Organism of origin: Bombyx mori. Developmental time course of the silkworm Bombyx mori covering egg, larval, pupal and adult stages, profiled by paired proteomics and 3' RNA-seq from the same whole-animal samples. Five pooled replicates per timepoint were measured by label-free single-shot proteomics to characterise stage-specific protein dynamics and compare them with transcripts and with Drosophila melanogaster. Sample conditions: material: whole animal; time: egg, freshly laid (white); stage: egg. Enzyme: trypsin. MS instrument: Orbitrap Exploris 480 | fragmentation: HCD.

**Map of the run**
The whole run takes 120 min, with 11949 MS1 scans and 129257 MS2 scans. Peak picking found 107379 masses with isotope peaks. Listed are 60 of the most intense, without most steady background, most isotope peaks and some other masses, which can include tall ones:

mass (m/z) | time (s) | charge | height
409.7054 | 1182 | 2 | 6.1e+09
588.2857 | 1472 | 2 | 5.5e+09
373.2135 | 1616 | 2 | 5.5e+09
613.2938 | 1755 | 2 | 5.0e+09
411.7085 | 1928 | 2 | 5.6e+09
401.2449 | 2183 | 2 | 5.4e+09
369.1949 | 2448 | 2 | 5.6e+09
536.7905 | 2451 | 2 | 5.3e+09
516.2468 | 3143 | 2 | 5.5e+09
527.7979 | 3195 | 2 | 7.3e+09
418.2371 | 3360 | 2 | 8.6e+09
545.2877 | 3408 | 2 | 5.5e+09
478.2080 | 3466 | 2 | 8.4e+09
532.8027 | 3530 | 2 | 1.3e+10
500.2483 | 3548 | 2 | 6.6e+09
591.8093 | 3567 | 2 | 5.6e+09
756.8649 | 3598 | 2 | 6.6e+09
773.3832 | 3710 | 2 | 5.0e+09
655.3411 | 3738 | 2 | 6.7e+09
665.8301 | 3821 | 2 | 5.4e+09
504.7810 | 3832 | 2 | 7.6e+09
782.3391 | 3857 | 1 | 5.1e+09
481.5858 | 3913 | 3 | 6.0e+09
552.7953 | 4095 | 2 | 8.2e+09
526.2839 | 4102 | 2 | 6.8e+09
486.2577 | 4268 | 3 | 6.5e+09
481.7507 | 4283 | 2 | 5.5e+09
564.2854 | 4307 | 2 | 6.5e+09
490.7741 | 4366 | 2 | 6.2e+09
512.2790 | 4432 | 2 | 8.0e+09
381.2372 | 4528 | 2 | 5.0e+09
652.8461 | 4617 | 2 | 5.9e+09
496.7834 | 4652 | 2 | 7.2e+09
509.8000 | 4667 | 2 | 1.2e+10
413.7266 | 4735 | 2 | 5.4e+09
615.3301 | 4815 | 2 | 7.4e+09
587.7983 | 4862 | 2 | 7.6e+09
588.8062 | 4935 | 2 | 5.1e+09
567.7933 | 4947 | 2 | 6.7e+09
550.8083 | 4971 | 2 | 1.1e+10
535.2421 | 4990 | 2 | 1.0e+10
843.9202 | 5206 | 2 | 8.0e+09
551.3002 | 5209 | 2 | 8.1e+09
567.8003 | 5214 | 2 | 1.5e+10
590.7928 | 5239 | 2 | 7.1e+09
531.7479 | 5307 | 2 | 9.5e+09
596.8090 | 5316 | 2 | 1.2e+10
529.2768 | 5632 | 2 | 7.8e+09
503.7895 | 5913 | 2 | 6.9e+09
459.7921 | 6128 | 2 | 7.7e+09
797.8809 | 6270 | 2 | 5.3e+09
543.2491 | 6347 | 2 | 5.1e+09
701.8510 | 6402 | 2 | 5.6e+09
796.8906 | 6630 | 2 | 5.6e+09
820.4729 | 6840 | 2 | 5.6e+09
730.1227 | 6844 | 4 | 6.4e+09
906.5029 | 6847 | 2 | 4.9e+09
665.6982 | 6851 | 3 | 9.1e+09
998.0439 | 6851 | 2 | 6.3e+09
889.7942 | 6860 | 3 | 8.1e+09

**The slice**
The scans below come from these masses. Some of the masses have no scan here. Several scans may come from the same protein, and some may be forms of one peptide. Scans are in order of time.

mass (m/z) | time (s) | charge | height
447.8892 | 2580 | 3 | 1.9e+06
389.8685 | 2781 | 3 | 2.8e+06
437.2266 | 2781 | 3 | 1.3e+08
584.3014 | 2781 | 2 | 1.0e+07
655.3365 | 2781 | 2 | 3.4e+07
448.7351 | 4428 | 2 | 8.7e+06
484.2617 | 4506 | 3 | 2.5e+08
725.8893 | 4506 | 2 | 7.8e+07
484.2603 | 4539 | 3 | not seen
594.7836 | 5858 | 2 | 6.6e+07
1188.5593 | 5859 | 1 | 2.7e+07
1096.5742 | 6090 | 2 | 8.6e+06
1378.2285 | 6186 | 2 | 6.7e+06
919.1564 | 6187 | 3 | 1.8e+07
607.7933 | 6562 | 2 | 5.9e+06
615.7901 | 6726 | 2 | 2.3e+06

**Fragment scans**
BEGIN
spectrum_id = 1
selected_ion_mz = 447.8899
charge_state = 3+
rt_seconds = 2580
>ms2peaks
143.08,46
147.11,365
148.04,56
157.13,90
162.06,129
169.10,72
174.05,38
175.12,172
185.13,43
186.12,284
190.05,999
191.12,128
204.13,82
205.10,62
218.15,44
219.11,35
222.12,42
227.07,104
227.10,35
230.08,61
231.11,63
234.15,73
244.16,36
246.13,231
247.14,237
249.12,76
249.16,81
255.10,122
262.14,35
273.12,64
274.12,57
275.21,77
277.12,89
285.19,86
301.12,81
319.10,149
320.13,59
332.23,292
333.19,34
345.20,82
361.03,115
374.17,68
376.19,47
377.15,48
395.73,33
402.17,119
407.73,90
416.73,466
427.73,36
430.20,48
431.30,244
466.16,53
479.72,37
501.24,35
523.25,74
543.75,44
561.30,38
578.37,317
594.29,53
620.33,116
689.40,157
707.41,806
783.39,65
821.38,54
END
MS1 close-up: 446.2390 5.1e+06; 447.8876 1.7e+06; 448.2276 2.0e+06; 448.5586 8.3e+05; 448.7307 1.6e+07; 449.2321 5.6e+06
Interpretation: AAIAGHDGNVW(diox)AK 35% / other 65%
Source protein: Profilin (Q68HB4), if the peptide is right
Peak annotations: b2 143.08 | y1 147.11 | y2 218.15 | y8 2+ 479.72 | y10 2+ 543.75 | y7 821.38

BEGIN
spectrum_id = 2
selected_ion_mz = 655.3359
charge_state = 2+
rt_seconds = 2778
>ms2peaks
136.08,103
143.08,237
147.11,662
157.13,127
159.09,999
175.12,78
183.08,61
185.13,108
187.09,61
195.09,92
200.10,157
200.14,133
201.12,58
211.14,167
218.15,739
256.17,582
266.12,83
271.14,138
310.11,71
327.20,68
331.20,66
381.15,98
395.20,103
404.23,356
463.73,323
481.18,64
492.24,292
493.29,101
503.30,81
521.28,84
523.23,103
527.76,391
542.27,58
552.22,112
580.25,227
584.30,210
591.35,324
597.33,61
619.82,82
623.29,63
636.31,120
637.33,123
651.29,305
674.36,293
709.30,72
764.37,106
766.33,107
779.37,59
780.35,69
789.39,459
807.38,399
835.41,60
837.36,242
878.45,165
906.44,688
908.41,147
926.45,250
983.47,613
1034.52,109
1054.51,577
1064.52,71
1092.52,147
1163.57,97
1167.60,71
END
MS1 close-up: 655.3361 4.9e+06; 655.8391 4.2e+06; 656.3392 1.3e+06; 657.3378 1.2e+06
Interpretation: AAIAGHDGNVWAK 99%
Source protein: Profilin (Q68HB4)
Peak annotations: b2 143.08 | y1 147.11 | int. AI-CO 157.13 | Imm-W 159.09 | int. AI 185.13 | int. GH 195.09 | y2-H2O 200.14 | y2-NH3 201.12 | y2 218.15 | b3 256.17 | int. AGH 266.12 | int. GNV 271.14 | int. GHD 310.11 | b4 327.20 | int. AGHD 381.15 | y7 2+ 395.20 | y3 404.23 | y8 2+ 463.73 | y9 2+ 492.24 | y4 503.30 | b6 521.28 | y10 2+ 527.76 | y11 2+ 584.30 | y12 2+ 619.82 | b7 636.31 | y6 674.36 | y7 789.39 | b9 807.38 | a10 878.45 | b10 906.44 | y8 926.45 | y9 983.47 | y10 1054.51 | a11 1064.52 | b11 1092.52 | b12 1163.57 | y11 1167.60

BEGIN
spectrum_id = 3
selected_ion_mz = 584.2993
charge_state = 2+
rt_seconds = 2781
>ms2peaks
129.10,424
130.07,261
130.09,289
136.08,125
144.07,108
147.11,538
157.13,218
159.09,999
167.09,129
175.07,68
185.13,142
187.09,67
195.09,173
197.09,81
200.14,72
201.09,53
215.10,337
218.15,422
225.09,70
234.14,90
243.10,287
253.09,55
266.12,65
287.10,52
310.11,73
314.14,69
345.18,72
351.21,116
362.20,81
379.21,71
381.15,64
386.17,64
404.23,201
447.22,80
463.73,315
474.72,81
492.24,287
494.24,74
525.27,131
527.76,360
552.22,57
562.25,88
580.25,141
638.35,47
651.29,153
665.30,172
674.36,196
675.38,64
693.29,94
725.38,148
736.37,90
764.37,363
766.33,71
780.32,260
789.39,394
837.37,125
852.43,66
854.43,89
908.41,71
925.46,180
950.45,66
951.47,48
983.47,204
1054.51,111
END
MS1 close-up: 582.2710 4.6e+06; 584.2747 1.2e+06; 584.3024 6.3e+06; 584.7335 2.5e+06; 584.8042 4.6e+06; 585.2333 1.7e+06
Relative to scan 2, the neutral mass is about 142.07 Da lighter. The two peak together, so the shorter may have broken off the longer in the ion source. Recurring here: that scan's y3, y6, y7, y8 2+, y9, y9 2+, y10 and y10 2+. Shifted by that mass: that scan's b4 to 185.13 (b2 here), b6 to 379.21 (b4 here), b7 to 494.24 (b5 here), b9 to 665.30 (b7 here), b10 to 764.37 (b8 here).
Interpretation: IAGHDGNVWAK 99%
Source protein: Profilin (Q68HB4)
Peak annotations: y1-H2O 129.10 | y1-NH3 130.09 | y1 147.11 | a2 157.13 | Imm-W 159.09 | int. GH-CO 167.09 | b2 185.13 | int. GH 195.09 | y2-H2O 200.14 | y2 218.15 | int. HD 253.09 | int. AGH 266.12 | int. DGN 287.10 | int. GHD 310.11 | a4 351.21 | b4 379.21 | int. AGHD 381.15 | int. DGNV 386.17 | y3 404.23 | y8 2+ 463.73 | y9 2+ 492.24 | b5 494.24 | y10 2+ 527.76 | b7 665.30 | y6 674.36 | a8 736.37 | b8 764.37 | y7 789.39 | b9 950.45 | y9 983.47 | y10 1054.51

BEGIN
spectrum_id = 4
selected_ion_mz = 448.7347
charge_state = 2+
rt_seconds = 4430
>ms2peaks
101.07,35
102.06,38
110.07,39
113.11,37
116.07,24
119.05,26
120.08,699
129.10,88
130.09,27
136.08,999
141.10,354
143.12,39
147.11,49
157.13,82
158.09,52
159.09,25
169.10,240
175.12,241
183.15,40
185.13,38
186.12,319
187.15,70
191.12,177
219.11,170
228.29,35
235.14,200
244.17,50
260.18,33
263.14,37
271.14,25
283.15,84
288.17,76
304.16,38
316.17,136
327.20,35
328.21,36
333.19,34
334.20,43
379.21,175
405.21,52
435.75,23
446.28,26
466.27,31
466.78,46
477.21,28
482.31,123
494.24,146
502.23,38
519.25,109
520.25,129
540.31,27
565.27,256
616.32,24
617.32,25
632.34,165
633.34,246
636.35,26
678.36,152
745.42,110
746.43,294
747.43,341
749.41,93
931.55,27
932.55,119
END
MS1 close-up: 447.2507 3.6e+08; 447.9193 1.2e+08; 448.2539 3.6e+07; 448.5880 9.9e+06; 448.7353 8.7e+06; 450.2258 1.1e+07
Interpretation: FAIAN(deam)GFR 99%
Source protein: Iron hydrogenase small subunit domain-containing protein (101738913, A0A8R1WGH4)
Peak annotations: Imm-F 120.08 | y1-NH3 158.09 | y1 175.12 | a2 191.12 | b2 219.11 | y3 379.21 | y4-NH3 477.21 | y4 494.24 | y5 565.27 | y6 678.36

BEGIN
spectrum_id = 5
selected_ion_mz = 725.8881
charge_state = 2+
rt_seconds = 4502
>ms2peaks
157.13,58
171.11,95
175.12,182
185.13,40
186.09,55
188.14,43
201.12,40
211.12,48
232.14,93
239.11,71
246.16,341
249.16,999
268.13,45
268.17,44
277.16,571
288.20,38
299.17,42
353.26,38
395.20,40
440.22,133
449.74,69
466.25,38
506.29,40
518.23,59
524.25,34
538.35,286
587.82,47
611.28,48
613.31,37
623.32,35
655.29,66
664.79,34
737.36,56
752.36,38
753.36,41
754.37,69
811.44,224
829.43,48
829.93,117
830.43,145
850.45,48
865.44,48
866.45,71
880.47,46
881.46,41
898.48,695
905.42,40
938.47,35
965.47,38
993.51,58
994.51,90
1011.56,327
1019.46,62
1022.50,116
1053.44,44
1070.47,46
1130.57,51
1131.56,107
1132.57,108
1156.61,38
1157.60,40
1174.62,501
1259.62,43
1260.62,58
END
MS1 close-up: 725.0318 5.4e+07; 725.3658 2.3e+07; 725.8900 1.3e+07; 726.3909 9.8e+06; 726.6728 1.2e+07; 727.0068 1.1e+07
Interpretation: YIYLSGTDHIIR 99%
Source protein: Profilin (Q68HB4)
Peak annotations: y1 175.12 | int. LS 201.12 | a2 249.16 | b2 277.16 | y2 288.20 | b3 440.22 | y8 2+ 449.74 | y9 2+ 506.29 | y4 538.35 | y10 2+ 587.82 | y7 811.44 | y8-H2O 880.47 | y8-NH3 881.46 | y8 898.48 | y9 1011.56 | y10-H2O 1156.61 | y10-NH3 1157.60 | y10 1174.62

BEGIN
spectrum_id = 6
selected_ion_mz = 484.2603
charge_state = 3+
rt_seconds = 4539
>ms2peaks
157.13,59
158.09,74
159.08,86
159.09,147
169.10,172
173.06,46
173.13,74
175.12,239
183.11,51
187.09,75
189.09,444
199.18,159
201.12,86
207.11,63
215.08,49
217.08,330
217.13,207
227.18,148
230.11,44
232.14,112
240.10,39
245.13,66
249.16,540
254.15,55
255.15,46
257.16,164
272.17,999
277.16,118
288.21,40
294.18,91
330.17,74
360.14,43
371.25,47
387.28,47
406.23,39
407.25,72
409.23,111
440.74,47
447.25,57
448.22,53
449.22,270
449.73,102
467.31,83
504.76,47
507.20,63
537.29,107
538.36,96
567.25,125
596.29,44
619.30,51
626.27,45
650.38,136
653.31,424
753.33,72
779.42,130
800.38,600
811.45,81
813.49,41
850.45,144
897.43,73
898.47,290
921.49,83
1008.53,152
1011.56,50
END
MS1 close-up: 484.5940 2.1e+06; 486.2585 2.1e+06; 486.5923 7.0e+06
The same neutral mass as scan 5, at another charge. Recurring here: scan 5's b2, y1, y2, y4, y7, y8, y8 2+ and y9.
Interpretation: YIYLSGTDHIIR 99%
Source protein: Profilin (Q68HB4)
Peak annotations: y1-NH3 158.09 | y1 175.12 | a2 249.16 | b2 277.16 | y2 288.21 | y7 2+ 406.23 | y8-H2O 2+ 440.74 | y8 2+ 449.73 | y4 538.36 | y7 811.45 | y8 898.47 | y9 1011.56

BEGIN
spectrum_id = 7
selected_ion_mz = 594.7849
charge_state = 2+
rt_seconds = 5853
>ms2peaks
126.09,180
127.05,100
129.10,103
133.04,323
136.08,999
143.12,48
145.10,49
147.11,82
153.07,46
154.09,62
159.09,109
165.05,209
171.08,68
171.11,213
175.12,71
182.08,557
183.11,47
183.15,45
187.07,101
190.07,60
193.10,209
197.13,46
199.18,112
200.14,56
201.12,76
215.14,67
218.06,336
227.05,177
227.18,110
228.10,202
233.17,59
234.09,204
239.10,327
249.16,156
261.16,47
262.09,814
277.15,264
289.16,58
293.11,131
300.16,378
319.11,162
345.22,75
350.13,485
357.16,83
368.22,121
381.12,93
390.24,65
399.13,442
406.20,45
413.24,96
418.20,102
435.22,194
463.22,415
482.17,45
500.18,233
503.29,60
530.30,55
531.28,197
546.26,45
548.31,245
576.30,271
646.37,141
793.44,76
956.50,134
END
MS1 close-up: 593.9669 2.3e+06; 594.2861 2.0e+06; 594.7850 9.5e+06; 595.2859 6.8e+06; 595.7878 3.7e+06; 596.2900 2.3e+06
Interpretation: LGEYLITC(cam)GY 99%
Source protein: Profilin (Q68HB4)
Peak annotations: Imm-C(cam) 133.04 | Imm-Y 136.08 | a2 143.12 | b2 171.11 | y1 182.08 | y2 239.10 | b3 300.16 | int. TC(cam)G 319.11 | int. GEY 350.13 | y3-H2O 381.12 | int. YLI 390.24 | y3 399.13 | int. EYL 406.20 | a4 435.22 | b4 463.22 | y4-H2O 482.17 | y4 500.18 | a5 548.31 | b5 576.30

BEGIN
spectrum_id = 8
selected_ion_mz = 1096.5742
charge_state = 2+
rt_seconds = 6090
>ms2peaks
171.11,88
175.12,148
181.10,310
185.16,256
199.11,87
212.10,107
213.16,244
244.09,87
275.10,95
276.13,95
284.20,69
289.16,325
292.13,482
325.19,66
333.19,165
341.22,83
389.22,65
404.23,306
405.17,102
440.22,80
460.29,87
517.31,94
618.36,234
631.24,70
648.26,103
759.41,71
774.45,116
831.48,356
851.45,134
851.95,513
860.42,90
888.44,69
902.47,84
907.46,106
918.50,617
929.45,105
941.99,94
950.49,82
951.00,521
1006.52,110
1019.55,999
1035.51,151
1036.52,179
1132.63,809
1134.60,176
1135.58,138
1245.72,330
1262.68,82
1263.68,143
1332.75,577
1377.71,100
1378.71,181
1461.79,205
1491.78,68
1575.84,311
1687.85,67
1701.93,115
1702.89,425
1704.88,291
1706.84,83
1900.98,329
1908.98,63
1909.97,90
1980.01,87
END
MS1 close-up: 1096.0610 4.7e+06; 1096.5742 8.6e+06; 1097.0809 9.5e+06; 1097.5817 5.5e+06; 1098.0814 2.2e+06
Interpretation: IVAGFENESLLTSGGVTIAGTR 90%
Source protein: Profilin (Q68HB4)
Peak annotations: int. VA 171.11 | y1 175.12 | a2 185.16 | b2 213.16 | int. EN 244.09 | int. AGF 276.13 | b3 284.20 | y3 333.19 | b4 341.22 | y4 404.23 | y5 517.31 | y6 618.36 | y8 774.45 | b8 860.42 | y10 918.50 | y11 1019.55 | y12 1132.63 | y13 1245.72 | y14 1332.75 | y15 1461.79 | y16 1575.84 | y17-NH3 1687.85 | y17 1704.88 | y19 1908.98 | y20 1980.01
Probably co-isolated: YQPTPNIDKVFEIEIDGGR (2+, m/z 1096.05): y3 289.16 | b2 292.13 | y8 888.44 | y9 1035.51 | y11 1262.68 | y12 1377.71

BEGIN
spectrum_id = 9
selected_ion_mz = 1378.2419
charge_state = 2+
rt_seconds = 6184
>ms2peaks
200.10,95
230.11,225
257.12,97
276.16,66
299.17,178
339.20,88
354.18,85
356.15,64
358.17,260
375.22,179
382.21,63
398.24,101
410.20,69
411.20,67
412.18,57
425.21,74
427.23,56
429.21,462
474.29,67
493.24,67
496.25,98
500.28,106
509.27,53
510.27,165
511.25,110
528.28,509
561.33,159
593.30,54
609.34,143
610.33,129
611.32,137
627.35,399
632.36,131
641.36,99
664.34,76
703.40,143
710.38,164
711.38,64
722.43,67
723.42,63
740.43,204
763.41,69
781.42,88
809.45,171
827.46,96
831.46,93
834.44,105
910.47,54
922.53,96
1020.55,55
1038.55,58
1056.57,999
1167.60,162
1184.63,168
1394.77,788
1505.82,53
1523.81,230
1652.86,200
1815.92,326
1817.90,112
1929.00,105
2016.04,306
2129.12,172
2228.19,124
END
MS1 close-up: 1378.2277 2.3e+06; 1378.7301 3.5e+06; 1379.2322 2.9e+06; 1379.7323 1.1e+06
Interpretation: TQQAVVISLYEEPIQPQQAASVVEK 90%
Source protein: Profilin (Q68HB4)
Peak annotations: int. QA 200.10 | b2 230.11 | int. QQ 257.12 | y2 276.16 | int. QAV 299.17 | int. PIQ 339.20 | int. QPQ 354.18 | b3 358.17 | y3 375.22 | int. QAVV 398.24 | b4-H2O 411.20 | b4-NH3 412.18 | int. PQQA 425.21 | int. QQAV 427.23 | b4 429.21 | y4 474.29 | int. PQQAA 496.25 | a5 500.28 | b5-H2O 510.27 | b5-NH3 511.25 | b5 528.28 | y5 561.33 | b6-H2O 609.34 | b6-NH3 610.33 | b6 627.35 | y6 632.36 | y7 703.40 | b7-H2O 722.43 | b7 740.43 | b8-H2O 809.45 | b8 827.46 | y8 831.46 | b9-H2O 922.53 | y10-H2O 1038.55 | y10 1056.57 | y11-NH3 1167.60 | y11 1184.63 | y13 1394.77 | y14 1523.81 | y15 1652.86 | y16 1815.92 | y17 1929.00 | y18 2016.04 | y19 2129.12 | y20 2228.19

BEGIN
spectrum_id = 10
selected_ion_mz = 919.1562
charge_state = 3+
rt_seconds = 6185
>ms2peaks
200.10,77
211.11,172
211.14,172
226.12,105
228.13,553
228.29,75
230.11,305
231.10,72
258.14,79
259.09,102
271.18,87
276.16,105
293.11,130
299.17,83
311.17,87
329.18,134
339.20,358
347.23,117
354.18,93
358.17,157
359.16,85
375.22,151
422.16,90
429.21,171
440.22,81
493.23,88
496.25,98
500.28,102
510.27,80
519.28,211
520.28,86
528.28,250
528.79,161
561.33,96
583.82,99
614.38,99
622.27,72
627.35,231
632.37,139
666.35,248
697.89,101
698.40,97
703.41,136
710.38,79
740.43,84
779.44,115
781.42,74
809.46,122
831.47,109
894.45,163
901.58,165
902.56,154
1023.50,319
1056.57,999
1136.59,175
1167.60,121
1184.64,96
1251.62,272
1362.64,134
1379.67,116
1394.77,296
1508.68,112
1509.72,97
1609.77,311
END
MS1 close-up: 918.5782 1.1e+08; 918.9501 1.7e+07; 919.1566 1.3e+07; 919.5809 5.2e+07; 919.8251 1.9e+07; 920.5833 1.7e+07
Same neutral mass as scan 9, in a different charge state and at about the same time. The peaks in common include that scan's b7, y2, y3, y5, y7, y10, y11 and y13.
Interpretation: TQQAVVISLYEEPIQPQQAASVVEK 99%
Source protein: Profilin (Q68HB4)
Peak annotations: int. QA 200.10 | int. PI 211.14 | int. QP 226.12 | b2 230.11 | int. EE-CO 231.10 | y2-H2O 258.14 | int. EE 259.09 | y2 276.16 | int. YE 293.11 | int. QAV 299.17 | int. AASV 329.18 | int. PIQ 339.20 | int. QPQ 354.18 | b3 358.17 | y3 375.22 | int. YEE 422.16 | b4 429.21 | int. SLYE 493.23 | int. PQQAA 496.25 | a5 500.28 | b5-H2O 510.27 | y10-NH3 2+ 520.28 | b5 528.28 | y10 2+ 528.79 | y5 561.33 | y11-H2O 2+ 583.82 | b6 627.35 | y13 2+ 697.89 | y7 703.41 | b7 740.43 | b8-H2O 809.46 | y10 1056.57 | y11-NH3 1167.60 | y11 1184.64 | y13 1394.77

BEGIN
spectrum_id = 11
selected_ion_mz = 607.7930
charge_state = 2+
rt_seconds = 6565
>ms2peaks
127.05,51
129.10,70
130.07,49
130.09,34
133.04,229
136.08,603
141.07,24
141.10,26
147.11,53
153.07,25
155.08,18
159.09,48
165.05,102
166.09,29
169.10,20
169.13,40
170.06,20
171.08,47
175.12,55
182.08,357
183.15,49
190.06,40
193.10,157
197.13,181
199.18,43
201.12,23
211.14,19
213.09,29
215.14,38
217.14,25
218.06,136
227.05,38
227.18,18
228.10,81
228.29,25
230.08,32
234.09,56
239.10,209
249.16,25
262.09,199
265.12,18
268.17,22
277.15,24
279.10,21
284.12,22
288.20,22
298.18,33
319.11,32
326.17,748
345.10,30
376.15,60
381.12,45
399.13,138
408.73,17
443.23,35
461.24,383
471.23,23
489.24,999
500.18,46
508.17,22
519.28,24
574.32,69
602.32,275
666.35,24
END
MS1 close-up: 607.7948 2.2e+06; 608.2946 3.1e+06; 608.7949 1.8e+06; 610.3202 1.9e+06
Compared with scan 7, this peptide measures about 26.02 Da heavier. The peaks in common include that scan's y1, y2, y3 and y4. Shifted by that mass: scan 7's b2 to 197.13, b3 to 326.17, b4 to 489.24, b5 to 602.32.
Interpretation: (+26)-LGEYLITC(cam)GY 90%
Source protein: Profilin (Q68HB4)
Peak annotations: Imm-C(cam) 133.04 | Imm-Y 136.08 | a2 169.13 | y1 182.08 | int. C(cam)G-CO 190.06 | b2 197.13 | int. LI-CO 199.18 | int. IT 215.14 | int. C(cam)G 218.06 | int. LI 227.18 | int. TC(cam)-CO 234.09 | y2 239.10 | int. YL-CO 249.16 | int. TC(cam) 262.09 | int. YL 277.15 | a3 298.18 | int. TC(cam)G 319.11 | b3 326.17 | y3-H2O 381.12 | y3 399.13 | a4 461.24 | b4-H2O 471.23 | b4 489.24 | y4 500.18 | int. EYLI 519.28 | a5 574.32 | b5 602.32

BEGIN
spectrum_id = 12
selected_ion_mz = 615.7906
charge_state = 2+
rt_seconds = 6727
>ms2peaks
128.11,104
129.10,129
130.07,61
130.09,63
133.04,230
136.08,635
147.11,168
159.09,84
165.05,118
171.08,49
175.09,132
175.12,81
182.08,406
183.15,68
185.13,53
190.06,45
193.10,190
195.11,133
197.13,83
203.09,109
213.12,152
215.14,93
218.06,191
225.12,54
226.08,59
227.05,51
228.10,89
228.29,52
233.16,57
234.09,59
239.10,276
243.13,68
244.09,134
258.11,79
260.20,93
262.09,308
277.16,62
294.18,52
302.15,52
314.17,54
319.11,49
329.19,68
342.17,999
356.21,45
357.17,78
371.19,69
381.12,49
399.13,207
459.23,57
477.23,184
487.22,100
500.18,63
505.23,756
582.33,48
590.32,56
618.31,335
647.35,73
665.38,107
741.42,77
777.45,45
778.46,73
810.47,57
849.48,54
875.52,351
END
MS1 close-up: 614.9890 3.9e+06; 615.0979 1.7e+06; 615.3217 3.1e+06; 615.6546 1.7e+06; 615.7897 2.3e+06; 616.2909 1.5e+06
Compared with scan 7, this peptide measures about 42.01 Da heavier. Recurring here: that scan's y1, y2, y3 and y4. Moved by the same mass: that scan's b2 to 213.12, b3 to 342.17, b4 to 505.23, b5 to 618.31.
Interpretation: (ac)-LGEYLITC(cam)GY 90%
Source protein: Profilin (Q68HB4)
Peak annotations: a1 128.11 | Imm-C(cam) 133.04 | Imm-Y 136.08 | y1 182.08 | a2 185.13 | int. C(cam)G-CO 190.06 | b2-H2O 195.11 | int. IT-H2O 197.13 | b2 213.12 | int. IT 215.14 | int. C(cam)G 218.06 | int. TC(cam)-CO 234.09 | y2 239.10 | int. TC(cam) 262.09 | int. YL 277.16 | a3 314.17 | int. TC(cam)G 319.11 | b3 342.17 | y3-H2O 381.12 | y3 399.13 | a4 477.23 | b4-H2O 487.22 | y4 500.18 | b4 505.23 | a5 590.32 | b5 618.31

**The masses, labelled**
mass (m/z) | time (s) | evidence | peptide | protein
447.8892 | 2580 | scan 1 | AAIAGHDGNVW(diox)AK (only a guess) | Profilin (Q68HB4), if the peptide is right
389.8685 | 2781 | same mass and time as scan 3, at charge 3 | IAGHDGNVWAK | Profilin (Q68HB4)
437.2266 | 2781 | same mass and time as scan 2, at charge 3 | AAIAGHDGNVWAK | Profilin (Q68HB4)
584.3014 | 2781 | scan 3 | IAGHDGNVWAK | Profilin (Q68HB4)
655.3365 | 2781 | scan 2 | AAIAGHDGNVWAK | Profilin (Q68HB4)
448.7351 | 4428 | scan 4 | FAIAN(deam)GFR | Iron hydrogenase small subunit domain-containing protein (A0A8R1WGH4)
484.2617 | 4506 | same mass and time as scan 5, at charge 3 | YIYLSGTDHIIR | Profilin (Q68HB4)
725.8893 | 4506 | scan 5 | YIYLSGTDHIIR | Profilin (Q68HB4)
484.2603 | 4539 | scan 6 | YIYLSGTDHIIR | Profilin (Q68HB4)
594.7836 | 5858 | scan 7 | LGEYLITC(cam)GY | Profilin (Q68HB4)
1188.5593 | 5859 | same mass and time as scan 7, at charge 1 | LGEYLITC(cam)GY | Profilin (Q68HB4)
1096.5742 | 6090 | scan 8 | IVAGFENESLLTSGGVTIAGTR | Profilin (Q68HB4)
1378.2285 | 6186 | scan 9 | TQQAVVISLYEEPIQPQQAASVVEK | Profilin (Q68HB4)
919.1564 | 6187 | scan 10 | TQQAVVISLYEEPIQPQQAASVVEK | Profilin (Q68HB4)
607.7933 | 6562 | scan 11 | (+26)-LGEYLITC(cam)GY | Profilin (Q68HB4)
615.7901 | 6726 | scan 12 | (ac)-LGEYLITC(cam)GY | Profilin (Q68HB4)

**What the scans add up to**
- Scans 2, 3, 5, 6, 7, 8, 9, 10, 11 and 12: 6 peptides of Profilin (Q68HB4). These scans cover residues 20-32, 46-79 and 92-126 of its 126 residues. Scan 1 may belong here too.